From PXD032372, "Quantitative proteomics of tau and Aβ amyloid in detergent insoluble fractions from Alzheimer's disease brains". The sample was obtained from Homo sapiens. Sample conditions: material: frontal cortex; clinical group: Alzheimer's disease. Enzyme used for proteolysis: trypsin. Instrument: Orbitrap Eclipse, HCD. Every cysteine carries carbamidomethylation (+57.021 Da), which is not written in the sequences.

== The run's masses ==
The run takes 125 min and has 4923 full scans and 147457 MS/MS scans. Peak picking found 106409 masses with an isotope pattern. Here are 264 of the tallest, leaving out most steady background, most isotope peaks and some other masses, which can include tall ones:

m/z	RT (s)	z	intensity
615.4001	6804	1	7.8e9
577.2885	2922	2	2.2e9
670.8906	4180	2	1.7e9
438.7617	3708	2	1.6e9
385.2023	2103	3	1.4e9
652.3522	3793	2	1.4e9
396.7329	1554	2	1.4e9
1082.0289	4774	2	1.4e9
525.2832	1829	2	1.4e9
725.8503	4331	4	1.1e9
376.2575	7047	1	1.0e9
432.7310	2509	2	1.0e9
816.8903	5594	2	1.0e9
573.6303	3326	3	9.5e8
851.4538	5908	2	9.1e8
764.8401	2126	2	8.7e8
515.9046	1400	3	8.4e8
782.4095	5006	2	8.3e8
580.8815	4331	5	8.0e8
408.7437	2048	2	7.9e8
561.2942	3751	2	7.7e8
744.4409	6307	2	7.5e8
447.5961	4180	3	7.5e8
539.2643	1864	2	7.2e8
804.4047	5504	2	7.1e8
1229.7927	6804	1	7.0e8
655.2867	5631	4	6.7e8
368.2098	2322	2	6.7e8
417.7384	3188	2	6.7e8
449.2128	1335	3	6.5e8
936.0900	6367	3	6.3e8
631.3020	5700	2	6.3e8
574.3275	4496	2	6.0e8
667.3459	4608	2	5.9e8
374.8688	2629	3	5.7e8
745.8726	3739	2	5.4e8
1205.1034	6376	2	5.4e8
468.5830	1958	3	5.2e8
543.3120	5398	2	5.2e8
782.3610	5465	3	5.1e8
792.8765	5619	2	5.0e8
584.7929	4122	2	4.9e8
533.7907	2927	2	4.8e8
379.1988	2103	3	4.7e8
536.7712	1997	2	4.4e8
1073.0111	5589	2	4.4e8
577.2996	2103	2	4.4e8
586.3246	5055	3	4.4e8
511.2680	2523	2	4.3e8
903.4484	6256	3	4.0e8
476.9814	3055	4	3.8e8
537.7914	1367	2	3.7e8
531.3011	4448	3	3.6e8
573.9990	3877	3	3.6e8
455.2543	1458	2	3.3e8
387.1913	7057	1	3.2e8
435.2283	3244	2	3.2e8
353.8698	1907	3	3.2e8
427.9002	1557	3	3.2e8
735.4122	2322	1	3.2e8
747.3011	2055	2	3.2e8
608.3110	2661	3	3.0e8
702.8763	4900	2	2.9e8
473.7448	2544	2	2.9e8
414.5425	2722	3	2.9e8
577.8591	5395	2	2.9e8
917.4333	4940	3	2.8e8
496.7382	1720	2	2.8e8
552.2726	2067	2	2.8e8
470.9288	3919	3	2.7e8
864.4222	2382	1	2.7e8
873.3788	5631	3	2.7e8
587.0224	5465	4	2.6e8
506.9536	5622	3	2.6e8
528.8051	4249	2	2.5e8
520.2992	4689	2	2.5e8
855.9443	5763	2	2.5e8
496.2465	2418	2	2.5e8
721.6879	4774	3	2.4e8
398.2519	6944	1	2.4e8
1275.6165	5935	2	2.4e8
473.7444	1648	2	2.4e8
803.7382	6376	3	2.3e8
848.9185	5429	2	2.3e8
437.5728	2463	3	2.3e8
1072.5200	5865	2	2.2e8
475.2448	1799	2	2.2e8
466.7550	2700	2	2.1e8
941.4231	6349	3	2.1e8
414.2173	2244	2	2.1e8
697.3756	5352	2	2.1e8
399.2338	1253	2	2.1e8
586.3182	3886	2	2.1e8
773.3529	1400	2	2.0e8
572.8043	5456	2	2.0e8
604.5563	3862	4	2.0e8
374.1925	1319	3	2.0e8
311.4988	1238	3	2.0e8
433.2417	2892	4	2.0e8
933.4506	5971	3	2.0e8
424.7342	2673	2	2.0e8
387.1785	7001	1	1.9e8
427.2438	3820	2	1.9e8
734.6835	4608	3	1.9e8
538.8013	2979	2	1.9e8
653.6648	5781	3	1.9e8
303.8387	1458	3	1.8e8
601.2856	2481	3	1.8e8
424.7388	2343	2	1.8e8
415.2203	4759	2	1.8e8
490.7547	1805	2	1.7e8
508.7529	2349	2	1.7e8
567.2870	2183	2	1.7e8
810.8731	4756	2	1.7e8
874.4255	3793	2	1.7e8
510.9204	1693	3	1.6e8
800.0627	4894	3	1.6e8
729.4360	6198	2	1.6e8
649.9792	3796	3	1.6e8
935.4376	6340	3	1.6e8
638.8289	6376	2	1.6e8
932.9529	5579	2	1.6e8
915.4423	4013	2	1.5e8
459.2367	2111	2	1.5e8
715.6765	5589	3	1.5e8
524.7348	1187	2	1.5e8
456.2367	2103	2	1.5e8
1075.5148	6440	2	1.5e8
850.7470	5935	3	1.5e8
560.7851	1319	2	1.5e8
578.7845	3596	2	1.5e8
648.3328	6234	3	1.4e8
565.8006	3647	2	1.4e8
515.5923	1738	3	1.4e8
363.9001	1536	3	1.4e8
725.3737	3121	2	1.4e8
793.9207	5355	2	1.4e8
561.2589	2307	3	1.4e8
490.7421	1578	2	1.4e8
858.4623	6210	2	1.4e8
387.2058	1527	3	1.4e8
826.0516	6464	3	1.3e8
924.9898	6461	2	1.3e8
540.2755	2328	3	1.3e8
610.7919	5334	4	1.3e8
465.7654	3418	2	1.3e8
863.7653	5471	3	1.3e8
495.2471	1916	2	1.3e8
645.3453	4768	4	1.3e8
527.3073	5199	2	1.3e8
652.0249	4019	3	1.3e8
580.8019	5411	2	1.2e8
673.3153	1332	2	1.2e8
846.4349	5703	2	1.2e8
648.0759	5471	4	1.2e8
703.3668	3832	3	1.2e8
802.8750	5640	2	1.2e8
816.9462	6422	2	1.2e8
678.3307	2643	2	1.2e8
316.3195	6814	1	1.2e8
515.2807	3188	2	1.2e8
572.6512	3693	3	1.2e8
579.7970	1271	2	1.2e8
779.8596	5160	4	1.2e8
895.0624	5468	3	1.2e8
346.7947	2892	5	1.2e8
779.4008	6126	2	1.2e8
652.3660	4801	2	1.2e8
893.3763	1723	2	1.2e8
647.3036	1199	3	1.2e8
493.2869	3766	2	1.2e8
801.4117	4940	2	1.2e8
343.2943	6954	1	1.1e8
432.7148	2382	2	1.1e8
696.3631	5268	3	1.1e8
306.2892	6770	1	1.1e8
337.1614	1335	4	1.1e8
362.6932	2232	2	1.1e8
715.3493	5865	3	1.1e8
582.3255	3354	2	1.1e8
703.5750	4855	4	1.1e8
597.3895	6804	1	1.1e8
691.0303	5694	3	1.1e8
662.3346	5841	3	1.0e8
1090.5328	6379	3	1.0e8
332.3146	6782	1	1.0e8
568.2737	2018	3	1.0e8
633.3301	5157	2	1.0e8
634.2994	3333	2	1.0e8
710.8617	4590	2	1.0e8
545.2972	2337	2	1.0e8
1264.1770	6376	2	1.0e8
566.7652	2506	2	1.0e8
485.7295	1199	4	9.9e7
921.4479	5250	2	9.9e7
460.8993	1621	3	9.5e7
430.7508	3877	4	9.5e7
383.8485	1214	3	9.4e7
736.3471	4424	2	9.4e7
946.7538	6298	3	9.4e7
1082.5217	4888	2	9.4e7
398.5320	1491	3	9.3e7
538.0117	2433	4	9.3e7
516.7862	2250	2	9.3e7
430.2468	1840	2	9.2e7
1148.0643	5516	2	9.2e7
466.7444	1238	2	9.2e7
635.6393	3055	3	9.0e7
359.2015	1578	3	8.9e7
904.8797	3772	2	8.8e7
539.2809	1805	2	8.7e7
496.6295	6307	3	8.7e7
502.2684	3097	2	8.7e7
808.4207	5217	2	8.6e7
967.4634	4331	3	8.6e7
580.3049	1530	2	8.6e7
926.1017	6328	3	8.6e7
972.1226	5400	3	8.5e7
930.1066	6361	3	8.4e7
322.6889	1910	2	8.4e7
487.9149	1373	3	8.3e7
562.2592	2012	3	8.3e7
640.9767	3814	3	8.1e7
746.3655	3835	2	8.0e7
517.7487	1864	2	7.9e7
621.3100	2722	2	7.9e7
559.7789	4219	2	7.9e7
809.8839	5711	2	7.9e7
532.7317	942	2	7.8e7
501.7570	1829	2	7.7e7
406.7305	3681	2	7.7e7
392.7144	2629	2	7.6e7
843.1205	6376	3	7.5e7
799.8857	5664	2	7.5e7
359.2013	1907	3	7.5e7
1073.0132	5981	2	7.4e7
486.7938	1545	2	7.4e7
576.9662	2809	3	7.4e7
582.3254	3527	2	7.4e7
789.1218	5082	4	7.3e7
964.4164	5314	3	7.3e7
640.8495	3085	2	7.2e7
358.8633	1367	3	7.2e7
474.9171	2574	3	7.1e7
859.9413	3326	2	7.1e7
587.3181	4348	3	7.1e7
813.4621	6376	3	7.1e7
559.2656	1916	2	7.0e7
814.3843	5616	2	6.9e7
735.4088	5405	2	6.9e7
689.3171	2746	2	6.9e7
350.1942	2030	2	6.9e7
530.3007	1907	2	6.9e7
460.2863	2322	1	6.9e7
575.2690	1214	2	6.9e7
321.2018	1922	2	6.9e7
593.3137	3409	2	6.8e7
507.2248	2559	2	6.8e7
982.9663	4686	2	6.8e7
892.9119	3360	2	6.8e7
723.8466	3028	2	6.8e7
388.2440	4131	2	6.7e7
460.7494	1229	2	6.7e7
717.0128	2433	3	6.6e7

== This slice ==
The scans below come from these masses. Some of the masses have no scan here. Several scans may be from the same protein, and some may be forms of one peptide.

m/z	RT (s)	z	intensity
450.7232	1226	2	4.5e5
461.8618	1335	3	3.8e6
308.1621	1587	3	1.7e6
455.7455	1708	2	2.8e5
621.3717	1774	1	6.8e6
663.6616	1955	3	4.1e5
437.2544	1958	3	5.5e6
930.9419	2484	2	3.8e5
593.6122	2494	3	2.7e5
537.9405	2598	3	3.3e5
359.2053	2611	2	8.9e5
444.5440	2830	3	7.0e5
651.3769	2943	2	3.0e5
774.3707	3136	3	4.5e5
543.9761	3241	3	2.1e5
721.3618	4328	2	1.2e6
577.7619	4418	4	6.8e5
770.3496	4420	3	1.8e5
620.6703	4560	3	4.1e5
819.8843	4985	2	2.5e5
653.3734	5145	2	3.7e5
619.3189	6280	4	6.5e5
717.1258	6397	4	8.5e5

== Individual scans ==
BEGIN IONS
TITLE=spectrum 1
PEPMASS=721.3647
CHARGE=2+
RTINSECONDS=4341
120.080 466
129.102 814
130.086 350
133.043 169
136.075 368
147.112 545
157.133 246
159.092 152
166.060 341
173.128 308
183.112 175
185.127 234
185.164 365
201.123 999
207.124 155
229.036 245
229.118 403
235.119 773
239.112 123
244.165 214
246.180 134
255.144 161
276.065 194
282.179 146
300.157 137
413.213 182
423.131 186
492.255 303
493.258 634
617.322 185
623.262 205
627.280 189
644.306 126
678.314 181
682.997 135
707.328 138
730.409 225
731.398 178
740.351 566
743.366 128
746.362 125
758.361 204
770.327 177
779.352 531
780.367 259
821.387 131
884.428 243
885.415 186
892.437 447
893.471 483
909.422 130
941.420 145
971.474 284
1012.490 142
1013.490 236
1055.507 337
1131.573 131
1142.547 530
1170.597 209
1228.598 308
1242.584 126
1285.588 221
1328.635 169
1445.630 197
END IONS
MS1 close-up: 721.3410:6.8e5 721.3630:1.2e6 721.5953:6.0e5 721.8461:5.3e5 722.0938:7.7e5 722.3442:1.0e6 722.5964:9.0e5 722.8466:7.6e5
Best hit: LSVSYITEECLK, probability 0.99
From: Ubiquitin-protein ligase E3C (UBE3C, Q15386)
Annotation:
147.112: y1
678.314: y5
779.352: y6
892.437: y7
1055.507: y8
1142.547: y9
1328.635: y11
201.123: b2
893.471: b8
129.102: y1-H2O
130.086: y1-NH3
183.112: b2-H2O
282.179: b3-H2O
173.128: a2
133.043: imm C(cam)
136.075: imm Y
Probable second peptide in the scan: DLATVAFCDAQSTQEIHEK [z=3] - b2 229.118, b3 300.157, y3 413.213, y8 971.474, y12 1445.630

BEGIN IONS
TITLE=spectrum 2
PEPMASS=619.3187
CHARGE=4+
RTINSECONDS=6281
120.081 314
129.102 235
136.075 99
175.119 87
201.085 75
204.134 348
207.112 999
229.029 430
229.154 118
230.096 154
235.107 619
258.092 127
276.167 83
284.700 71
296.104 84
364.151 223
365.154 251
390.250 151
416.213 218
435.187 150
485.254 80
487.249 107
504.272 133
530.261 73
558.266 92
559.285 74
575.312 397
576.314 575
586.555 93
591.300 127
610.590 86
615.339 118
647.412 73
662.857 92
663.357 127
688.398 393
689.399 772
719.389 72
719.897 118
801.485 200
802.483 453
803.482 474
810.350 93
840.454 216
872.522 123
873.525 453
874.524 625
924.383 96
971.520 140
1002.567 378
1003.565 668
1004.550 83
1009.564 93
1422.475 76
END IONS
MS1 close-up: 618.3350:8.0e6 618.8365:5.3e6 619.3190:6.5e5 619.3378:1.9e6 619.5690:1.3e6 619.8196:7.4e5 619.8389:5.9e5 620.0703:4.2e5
Best hit: LPCYFENLLSHFLPQKAPDGK, probability 0.90
From: NmrA-like family domain-containing protein 1 (NMRAL1, Q9HBL8)
Annotation:
204.134: y2
416.213: y4
487.249: y5
615.339: y6
840.454: y8
662.857: y12++
719.389: y13++
810.350: b6
924.383: b7
129.102: y1-H2O
120.081: imm F
136.075: imm Y
663.357: y12++ isotope
719.897: y13++ isotope
Probable second peptide in the scan: SFEALLADLTR [z=2] - y1 175.119, b2 235.107, y2 276.167, b3 364.151, b4 435.187, y4 504.272, y5 575.312, y6 688.398, y7 801.485, y8 872.522

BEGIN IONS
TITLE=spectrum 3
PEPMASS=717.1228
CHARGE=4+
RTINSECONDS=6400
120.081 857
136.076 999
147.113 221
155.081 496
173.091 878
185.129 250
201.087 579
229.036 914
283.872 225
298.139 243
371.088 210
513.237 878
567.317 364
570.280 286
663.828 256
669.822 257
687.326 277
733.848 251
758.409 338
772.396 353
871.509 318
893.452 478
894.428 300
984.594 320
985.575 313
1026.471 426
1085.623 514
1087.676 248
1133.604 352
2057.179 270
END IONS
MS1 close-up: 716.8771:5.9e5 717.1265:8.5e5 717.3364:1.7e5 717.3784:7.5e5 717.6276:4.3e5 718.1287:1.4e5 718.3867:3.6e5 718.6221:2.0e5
Best hit: AEPFENHSALEIAEQLTLLDHLVFK as its M+1 isotope, probability 0.65 / AEPFENHSALEIAEQ[Deamidated]LTLLDHLVFK, probability 0.15 / AEPFEN[Deamidated]HSALEIAEQLTLLDHLVFK, probability 0.10
From: Ras-specific guanine nucleotide-releasing factor 1 (RASGRF1, Q13972)
Annotation (best match):
147.113: y1
758.409: y6
871.509: y7
984.594: y8
1085.623: y9
201.087: b2
298.139: b3
669.822: b12++
173.091: a2
120.081: imm F

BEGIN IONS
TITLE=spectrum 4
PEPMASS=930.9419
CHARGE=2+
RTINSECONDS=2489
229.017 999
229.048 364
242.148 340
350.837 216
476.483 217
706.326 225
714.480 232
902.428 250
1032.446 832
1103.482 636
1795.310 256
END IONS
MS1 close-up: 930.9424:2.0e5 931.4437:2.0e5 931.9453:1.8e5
Best hit: IQSTQTVAPNDEDSDIK, probability 0.90
From: Ras-specific guanine nucleotide-releasing factor 1 (RASGRF1, Q13972)
Annotation:
706.326: y6
1032.446: y9
1103.482: y10
242.148: b2

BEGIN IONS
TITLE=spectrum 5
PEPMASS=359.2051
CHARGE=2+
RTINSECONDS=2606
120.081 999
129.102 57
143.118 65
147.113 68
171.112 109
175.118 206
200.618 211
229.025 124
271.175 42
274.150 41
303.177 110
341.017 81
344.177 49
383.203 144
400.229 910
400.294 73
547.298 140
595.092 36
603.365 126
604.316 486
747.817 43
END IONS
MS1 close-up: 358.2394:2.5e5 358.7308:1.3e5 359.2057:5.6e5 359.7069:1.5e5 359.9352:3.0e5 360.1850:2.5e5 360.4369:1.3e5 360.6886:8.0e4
Best hit: LGFPGAR, probability 0.99
From: NmrA-like family domain-containing protein 1 (NMRAL1, Q9HBL8)
Annotation:
175.118: y1
303.177: y3
400.229: y4
200.618: y4++
547.298: y5
274.150: y5++
604.316: y6
171.112: b2
383.203: y4-NH3
143.118: a2
120.081: imm F

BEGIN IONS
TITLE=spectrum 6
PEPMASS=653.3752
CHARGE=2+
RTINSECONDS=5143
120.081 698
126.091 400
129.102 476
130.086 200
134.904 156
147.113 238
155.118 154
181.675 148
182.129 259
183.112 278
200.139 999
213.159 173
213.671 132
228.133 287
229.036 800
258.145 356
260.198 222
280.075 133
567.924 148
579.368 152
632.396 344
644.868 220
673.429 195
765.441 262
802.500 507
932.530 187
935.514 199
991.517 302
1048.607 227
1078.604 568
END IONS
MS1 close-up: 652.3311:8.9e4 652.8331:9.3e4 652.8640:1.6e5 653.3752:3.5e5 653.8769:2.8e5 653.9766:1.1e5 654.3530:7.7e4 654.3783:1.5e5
Best hit: QVFEGLTTGLLK, probability 0.85 / something else, probability 0.15
From: S phase cyclin A-associated protein in the endoplasmic reticulum (SCAPER, Q9BY12)
Annotation:
147.113: y1
260.198: y2
632.396: y6
802.500: y8
1078.604: y10
228.133: b2
129.102: y1-H2O
130.086: y1-NH3
200.139: a2
644.868: prec-NH3++
120.081: imm F

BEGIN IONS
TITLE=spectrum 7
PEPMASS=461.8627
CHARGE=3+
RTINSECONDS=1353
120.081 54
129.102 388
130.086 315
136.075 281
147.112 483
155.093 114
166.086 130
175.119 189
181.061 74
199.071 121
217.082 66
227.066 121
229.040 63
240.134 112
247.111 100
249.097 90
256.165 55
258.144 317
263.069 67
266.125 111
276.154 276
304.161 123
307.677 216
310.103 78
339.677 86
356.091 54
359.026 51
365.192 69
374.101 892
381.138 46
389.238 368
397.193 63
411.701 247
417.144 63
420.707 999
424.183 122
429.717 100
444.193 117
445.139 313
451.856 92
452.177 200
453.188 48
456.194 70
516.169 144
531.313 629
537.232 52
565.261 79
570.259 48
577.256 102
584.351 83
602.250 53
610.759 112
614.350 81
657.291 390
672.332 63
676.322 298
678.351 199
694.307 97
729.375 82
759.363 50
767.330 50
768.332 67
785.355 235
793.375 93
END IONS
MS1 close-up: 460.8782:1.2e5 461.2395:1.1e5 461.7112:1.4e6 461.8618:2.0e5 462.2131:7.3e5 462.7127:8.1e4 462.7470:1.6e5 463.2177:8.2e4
Best hit: unknown

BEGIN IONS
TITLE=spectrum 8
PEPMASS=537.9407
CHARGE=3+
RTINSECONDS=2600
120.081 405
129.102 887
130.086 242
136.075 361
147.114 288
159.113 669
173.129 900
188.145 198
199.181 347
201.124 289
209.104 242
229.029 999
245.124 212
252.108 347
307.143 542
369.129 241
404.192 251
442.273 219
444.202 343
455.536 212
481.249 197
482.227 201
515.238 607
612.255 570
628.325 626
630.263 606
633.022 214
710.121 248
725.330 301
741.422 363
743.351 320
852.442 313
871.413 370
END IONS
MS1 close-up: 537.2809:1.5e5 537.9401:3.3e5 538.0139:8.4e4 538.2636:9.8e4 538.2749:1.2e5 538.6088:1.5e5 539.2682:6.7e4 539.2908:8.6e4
Best hit: NHQYSLQILAHCK, probability 0.98
From: Ras-specific guanine nucleotide-releasing factor 1 (RASGRF1, Q13972)
Annotation:
147.114: y1
307.143: y2
444.202: y3
515.238: y4
628.325: y5
741.422: y6
252.108: b2
630.263: b5
743.351: b6
871.413: b7
129.102: y1-H2O
130.086: y1-NH3
852.442: y7-NH3
612.255: b5-H2O
725.330: b6-H2O
173.129: int(SL-CO)
201.124: int(SL)
209.104: int(AH)
136.075: imm Y

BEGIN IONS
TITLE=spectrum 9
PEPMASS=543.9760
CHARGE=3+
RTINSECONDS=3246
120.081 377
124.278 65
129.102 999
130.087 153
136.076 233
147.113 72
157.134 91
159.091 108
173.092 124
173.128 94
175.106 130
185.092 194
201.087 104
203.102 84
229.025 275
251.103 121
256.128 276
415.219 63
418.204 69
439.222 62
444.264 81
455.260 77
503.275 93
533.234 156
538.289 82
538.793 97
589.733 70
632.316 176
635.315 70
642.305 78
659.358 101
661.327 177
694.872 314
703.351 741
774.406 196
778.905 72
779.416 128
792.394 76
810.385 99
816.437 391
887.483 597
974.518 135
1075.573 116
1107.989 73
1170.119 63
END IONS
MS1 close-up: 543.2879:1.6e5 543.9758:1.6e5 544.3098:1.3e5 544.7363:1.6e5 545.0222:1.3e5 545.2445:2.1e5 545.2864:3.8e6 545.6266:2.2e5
Best hit: LKAEITSLLKDNER, probability 0.99
From: Ras-specific guanine nucleotide-releasing factor 1 (RASGRF1, Q13972)
Annotation:
418.204: y3
533.234: y4
661.327: y5
774.406: y6
887.483: y7
974.518: y8
1075.573: y9
538.289: y9++
659.358: y11++
694.872: y12++
415.219: int(AEIT)
538.793: y9++ isotope

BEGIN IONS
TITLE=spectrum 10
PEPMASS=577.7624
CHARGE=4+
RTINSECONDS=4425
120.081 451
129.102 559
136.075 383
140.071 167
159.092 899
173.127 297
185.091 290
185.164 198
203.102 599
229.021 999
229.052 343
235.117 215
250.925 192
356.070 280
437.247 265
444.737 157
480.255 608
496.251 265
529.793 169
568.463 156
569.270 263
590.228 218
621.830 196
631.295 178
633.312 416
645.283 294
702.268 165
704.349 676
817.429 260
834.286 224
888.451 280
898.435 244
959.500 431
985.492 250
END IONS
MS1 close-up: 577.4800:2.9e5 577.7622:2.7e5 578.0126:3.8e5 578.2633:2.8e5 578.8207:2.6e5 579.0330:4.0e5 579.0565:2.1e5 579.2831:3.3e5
Best hit: TEDAKDCDEWVAAIAHASYR, probability 0.90
From: Ras-specific guanine nucleotide-releasing factor 1 (RASGRF1, Q13972)
Annotation:
496.251: y4
633.312: y5
704.349: y6
817.429: y7
888.451: y8
444.737: y8++
959.500: y9
480.255: y9++
529.793: y10++
631.295: y16+++
702.268: b12-NH3++
203.102: a2
136.075: imm Y
159.092: imm W

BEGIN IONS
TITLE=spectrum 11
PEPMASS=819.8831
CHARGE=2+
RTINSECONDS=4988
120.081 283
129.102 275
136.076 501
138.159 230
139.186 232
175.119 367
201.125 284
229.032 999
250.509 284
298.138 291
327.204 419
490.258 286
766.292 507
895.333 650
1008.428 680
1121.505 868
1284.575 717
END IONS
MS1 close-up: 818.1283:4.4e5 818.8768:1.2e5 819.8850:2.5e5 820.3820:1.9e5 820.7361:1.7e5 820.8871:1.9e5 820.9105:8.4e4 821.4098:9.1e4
Best hit: PSGLYLLEGCVCDR, probability 0.90
From: Ras-specific guanine nucleotide-releasing factor 1 (RASGRF1, Q13972)
Annotation:
175.119: y1
766.292: y6
895.333: y7
1008.428: y8
1121.505: y9
1284.575: y10
136.076: imm Y

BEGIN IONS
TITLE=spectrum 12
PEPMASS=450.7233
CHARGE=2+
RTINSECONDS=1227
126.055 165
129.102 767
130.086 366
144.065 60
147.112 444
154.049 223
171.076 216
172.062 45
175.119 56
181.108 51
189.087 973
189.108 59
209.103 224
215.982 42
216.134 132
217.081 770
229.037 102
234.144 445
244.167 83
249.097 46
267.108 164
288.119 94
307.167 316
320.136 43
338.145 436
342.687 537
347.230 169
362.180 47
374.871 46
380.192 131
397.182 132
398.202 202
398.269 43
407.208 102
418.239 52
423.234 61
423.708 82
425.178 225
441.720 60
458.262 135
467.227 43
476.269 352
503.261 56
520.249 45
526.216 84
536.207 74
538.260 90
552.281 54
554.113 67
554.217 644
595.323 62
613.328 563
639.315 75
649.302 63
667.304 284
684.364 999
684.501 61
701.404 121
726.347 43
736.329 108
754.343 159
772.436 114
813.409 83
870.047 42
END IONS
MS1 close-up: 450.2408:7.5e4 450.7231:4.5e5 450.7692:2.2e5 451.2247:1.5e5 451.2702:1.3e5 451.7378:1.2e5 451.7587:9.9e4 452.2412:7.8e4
Best hit: no reliable match

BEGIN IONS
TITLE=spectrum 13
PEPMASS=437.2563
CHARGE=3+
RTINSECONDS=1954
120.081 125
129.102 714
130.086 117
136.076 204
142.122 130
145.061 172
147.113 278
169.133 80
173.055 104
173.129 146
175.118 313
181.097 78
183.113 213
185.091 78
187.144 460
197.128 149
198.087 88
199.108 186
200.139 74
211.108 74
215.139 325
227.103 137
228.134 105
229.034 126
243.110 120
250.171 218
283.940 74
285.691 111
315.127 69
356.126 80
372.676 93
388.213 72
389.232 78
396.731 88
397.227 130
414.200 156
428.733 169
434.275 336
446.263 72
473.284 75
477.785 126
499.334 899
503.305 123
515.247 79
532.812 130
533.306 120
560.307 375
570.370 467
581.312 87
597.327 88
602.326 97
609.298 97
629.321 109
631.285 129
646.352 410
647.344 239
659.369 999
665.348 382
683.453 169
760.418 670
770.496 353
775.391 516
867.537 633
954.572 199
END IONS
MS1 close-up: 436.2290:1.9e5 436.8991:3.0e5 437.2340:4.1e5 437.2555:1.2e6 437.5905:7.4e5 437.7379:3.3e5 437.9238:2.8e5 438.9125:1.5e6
Best hit: LNQSPSLAPVKR, probability 0.99
From: Activity-dependent neuroprotector homeobox protein (ADNP, Q9H2P0)
Annotation:
175.118: y1
499.334: y4
250.171: y4++
570.370: y5
285.691: y5++
683.453: y6
770.496: y7
867.537: y8
434.275: y8++
954.572: y9
477.785: y9++
228.134: b2
532.812: y10-H2O++
533.306: y10-NH3++
211.108: b2-NH3
609.298: b6-H2O
200.139: a2

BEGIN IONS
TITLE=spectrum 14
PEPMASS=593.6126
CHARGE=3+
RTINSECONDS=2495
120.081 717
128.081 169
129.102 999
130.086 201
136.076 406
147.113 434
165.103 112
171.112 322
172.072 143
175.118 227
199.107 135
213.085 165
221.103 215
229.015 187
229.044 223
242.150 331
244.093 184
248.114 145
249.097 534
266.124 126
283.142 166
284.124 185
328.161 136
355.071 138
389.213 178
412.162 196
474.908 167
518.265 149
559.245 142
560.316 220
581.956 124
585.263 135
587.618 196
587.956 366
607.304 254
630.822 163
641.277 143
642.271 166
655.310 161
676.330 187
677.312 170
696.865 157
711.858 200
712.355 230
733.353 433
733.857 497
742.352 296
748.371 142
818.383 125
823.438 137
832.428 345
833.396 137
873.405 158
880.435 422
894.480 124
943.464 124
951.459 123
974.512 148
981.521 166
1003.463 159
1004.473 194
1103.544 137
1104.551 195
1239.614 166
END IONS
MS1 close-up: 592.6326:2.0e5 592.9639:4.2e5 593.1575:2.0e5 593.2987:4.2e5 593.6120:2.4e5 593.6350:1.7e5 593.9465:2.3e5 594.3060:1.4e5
Best hit: QHYFTVNFSHENQK, probability 0.99
From: Ras-specific guanine nucleotide-releasing factor 1 (RASGRF1, Q13972)
Annotation:
147.113: y1
389.213: y3
518.265: y4
655.310: y5
328.161: y5++
742.352: y6
1003.463: y8
266.124: b2
677.312: b5
129.102: y1-H2O
130.086: y1-NH3
248.114: b2-H2O
249.097: b2-NH3
412.162: b3-NH3
873.405: b7-NH3
587.618: prec-H2O+++
120.081: imm F
136.076: imm Y
587.956: prec-H2O+++ isotope
1004.473: y8 isotope

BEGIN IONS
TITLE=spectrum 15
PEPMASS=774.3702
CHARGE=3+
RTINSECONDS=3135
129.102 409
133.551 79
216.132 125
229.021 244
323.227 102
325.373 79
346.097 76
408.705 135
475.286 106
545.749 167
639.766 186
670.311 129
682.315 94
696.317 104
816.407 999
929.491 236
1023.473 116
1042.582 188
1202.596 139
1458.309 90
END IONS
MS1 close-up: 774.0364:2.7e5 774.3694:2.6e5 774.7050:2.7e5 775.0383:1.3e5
Best hit: SKDDSDKENVCLLPDESIQK as its M+1 isotope, probability 0.90
From: S phase cyclin A-associated protein in the endoplasmic reticulum (SCAPER, Q9BY12)
Annotation:
475.286: y4
816.407: y7
408.705: y7++
929.491: y8
1042.582: y9
1202.596: y10
216.132: b2
639.766: b11++
696.317: b12++
1023.473: b18++
129.102: y1-H2O

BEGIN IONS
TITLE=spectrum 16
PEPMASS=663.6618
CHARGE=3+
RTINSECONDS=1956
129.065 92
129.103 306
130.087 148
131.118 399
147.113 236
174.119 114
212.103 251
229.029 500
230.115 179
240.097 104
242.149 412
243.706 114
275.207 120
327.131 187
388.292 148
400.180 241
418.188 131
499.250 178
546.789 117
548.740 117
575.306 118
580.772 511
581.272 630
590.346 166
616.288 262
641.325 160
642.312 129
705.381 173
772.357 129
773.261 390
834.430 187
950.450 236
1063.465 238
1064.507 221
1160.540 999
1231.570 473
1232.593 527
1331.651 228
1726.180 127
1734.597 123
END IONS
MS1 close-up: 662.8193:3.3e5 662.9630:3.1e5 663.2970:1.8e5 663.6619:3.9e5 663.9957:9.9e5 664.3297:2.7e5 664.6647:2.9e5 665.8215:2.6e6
Compared with scan 4, this peptide measures about 128.09 Da heavier. Recurring here: scan 4's b2. Shifted by that mass: scan 4's y6 to 834.430 (y7 here), y9 to 1160.540 (y10 here), y10 to 1231.570 (y11 here).
Best hit: IQSTQTVAPNDEDSDIKK, probability 0.99
From: Ras-specific guanine nucleotide-releasing factor 1 (RASGRF1, Q13972)
Annotation:
147.113: y1
275.207: y2
388.292: y3
590.346: y5
705.381: y6
834.430: y7
1160.540: y10
580.772: y10++
1231.570: y11
616.288: y11++
242.149: b2
129.103: y1-H2O
130.087: y1-NH3
641.325: b6-H2O
642.312: b6-NH3
212.103: int(PN)
327.131: int(PND)
581.272: y10++ isotope

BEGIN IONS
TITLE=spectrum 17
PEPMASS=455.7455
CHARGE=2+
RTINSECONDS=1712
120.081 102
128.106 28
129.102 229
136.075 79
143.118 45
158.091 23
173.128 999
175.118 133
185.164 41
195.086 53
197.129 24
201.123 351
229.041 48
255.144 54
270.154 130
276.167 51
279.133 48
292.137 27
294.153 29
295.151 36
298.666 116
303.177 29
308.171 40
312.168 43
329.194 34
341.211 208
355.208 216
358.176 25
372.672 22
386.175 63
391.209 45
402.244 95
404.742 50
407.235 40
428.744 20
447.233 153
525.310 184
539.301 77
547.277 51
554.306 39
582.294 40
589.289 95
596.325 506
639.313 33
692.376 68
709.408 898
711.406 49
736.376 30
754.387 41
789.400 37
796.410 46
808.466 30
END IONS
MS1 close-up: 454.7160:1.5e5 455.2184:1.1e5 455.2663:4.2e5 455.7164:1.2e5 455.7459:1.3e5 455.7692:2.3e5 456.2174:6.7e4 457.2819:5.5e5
Best hit: SNLGVHQR, probability 0.90
From: Zinc finger protein 182 (ZNF182, P17025)
Annotation:
175.118: y1
303.177: y2
539.301: y4
270.154: y4++
596.325: y5
298.666: y5++
709.408: y6
355.208: y6++
736.376: b7
158.091: y1-NH3
692.376: y6-NH3
447.233: prec-NH3++
294.153: int(GVH)

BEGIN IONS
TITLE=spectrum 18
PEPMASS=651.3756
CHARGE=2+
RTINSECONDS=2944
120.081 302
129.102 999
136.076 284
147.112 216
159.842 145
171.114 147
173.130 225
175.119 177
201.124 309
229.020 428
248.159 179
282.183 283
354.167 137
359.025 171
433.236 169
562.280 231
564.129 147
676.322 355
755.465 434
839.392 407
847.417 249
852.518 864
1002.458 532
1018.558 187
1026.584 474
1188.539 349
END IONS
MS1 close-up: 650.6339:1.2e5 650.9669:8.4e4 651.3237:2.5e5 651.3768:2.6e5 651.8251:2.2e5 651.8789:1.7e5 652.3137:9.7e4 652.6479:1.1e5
Best hit: KFSSPPPLSITK, probability 0.90
From: Ras-specific guanine nucleotide-releasing factor 1 (RASGRF1, Q13972)
Annotation:
147.112: y1
248.159: y2
755.465: y7
852.518: y8
1026.584: y10
129.102: y1-H2O
120.081: imm F

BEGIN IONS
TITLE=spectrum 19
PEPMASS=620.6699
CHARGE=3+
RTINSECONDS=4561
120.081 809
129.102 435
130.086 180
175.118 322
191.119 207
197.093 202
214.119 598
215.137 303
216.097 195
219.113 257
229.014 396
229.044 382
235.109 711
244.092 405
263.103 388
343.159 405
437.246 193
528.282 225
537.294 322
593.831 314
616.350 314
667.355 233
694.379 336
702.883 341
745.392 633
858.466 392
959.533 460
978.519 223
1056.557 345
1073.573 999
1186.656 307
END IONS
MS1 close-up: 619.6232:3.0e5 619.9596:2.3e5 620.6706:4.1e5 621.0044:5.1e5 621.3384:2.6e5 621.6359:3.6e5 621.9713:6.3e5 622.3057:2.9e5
Best hit: VNEIAFINTLEAQNKR, probability 0.99
From: S phase cyclin A-associated protein in the endoplasmic reticulum (SCAPER, Q9BY12)
Annotation:
175.118: y1
616.350: y5
745.392: y6
858.466: y7
959.533: y8
1073.573: y9
537.294: y9++
1186.656: y10
593.831: y10++
667.355: y11++
702.883: y12++
214.119: b2
343.159: b3
528.282: y4-NH3
1056.557: y9-NH3
694.379: y12-NH3++
197.093: b2-NH3
191.119: int(AF-CO)
215.137: int(TL)
216.097: int(NT)
219.113: int(AF)
244.092: int(NE)
120.081: imm F

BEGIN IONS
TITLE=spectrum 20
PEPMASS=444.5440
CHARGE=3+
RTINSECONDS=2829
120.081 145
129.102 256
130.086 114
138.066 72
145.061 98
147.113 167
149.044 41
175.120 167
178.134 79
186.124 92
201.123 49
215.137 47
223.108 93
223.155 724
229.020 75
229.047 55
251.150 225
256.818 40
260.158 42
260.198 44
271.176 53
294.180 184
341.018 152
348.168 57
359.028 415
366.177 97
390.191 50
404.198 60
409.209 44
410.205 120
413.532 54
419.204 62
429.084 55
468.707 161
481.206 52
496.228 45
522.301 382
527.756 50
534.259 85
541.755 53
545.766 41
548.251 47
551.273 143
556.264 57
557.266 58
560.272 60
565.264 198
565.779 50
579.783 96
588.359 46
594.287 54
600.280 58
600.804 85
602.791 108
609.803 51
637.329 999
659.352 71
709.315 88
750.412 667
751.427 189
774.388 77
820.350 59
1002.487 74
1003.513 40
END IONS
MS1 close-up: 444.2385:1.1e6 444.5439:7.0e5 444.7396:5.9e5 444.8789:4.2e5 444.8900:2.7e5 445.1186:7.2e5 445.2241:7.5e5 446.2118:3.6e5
Best hit: GSGQDIDHLDFK, probability 0.99
From: Ras-specific guanine nucleotide-releasing factor 1 (RASGRF1, Q13972)
Annotation:
147.113: y1
294.180: y2
409.209: y3
522.301: y4
659.352: y5
774.388: y6
1002.487: y8
565.779: y9++
594.287: y10++
145.061: b2
129.102: y1-H2O
130.086: y1-NH3
557.266: y9-NH3++
120.081: imm F

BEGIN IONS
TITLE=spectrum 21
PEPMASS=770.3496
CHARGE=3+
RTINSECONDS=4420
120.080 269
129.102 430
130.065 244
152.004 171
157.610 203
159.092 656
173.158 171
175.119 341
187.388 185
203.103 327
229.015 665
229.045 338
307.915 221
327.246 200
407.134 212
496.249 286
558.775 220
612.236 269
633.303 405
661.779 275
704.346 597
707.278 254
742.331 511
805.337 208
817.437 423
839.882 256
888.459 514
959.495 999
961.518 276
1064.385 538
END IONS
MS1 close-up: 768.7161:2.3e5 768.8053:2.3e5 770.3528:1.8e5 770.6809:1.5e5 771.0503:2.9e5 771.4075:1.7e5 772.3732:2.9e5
Best hit: TEDAKDCDEWVAAIAHASYR as its M+1 isotope, probability 0.90
From: Ras-specific guanine nucleotide-releasing factor 1 (RASGRF1, Q13972)
Annotation:
175.119: y1
496.249: y4
633.303: y5
704.346: y6
817.437: y7
888.459: y8
959.495: y9
1064.385: b9
203.103: a2
159.092: imm W

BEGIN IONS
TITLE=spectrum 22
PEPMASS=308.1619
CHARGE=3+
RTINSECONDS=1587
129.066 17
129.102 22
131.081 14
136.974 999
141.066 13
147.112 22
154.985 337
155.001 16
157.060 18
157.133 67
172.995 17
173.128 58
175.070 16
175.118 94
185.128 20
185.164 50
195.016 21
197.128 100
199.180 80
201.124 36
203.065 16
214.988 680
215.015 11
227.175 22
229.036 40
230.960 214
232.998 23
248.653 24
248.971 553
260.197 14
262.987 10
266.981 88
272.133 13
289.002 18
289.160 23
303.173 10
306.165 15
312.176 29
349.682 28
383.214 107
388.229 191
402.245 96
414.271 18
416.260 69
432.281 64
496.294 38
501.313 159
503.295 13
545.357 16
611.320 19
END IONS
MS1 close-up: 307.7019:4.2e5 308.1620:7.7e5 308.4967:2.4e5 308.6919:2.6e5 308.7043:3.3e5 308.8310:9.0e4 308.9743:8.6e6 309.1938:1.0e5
Best hit: QQYSIQR, probability 0.90
From: Ubiquitin-protein ligase E3C (UBE3C, Q15386)
Annotation:
175.118: y1
303.173: y2
416.260: y3
503.295: y4

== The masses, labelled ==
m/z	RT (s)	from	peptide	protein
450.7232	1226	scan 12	unassigned	-
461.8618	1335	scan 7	unassigned	-
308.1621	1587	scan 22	QQYSIQR	UBE3C
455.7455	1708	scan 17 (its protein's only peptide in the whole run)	SNLGVHQR	ZNF182 (rests on one peptide)
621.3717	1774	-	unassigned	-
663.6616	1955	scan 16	IQSTQTVAPNDEDSDIKK	RASGRF1
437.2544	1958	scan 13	LNQSPSLAPVKR	ADNP
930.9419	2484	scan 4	IQSTQTVAPNDEDSDIK	RASGRF1
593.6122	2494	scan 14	QHYFTVNFSHENQK	RASGRF1
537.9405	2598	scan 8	NHQYSLQILAHCK	RASGRF1
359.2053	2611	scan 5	LGFPGAR	NMRAL1
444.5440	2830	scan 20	GSGQDIDHLDFK	RASGRF1
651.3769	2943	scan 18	KFSSPPPLSITK	RASGRF1
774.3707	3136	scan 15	SKDDSDKENVCLLPDESIQK as its M+1 isotope	SCAPER
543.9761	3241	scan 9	LKAEITSLLKDNER	RASGRF1
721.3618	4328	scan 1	LSVSYITEECLK	UBE3C
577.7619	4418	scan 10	TEDAKDCDEWVAAIAHASYR	RASGRF1
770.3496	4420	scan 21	TEDAKDCDEWVAAIAHASYR as its M+1 isotope	RASGRF1
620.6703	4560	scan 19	VNEIAFINTLEAQNKR	SCAPER
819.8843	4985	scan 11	PSGLYLLEGCVCDR	RASGRF1
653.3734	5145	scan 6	QVFEGLTTGLLK	SCAPER
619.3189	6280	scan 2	LPCYFENLLSHFLPQKAPDGK	NMRAL1
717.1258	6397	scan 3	AEPFENHSALEIAEQLTLLDHLVFK as its M+1 isotope (uncertain)	RASGRF1

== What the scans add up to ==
- Scans 1 and 22: 2 peptides of Ubiquitin-protein ligase E3C (UBE3C, Q15386). These scans cover residues 64-70 and 386-397 of its 1083 residues.
- Scans 2 and 5: 2 peptides of NmrA-like family domain-containing protein 1 (NMRAL1, Q9HBL8). These scans cover residues 152-172 and 249-255 of its 299 residues.
- Scans 3, 4, 8, 9, 10, 11, 14, 16, 18, 20 and 21: 10 peptides of Ras-specific guanine nucleotide-releasing factor 1 (RASGRF1, Q13972). These scans cover residues 62-75, 92-105, 111-130, 174-205, 339-351, 538-549, 736-747 and 1031-1055 of its 1273 residues.
- Scans 6, 15 and 19: 3 peptides of S phase cyclin A-associated protein in the endoplasmic reticulum (SCAPER, Q9BY12). These scans cover residues 294-313, 623-638 and 1044-1055 of its 1400 residues.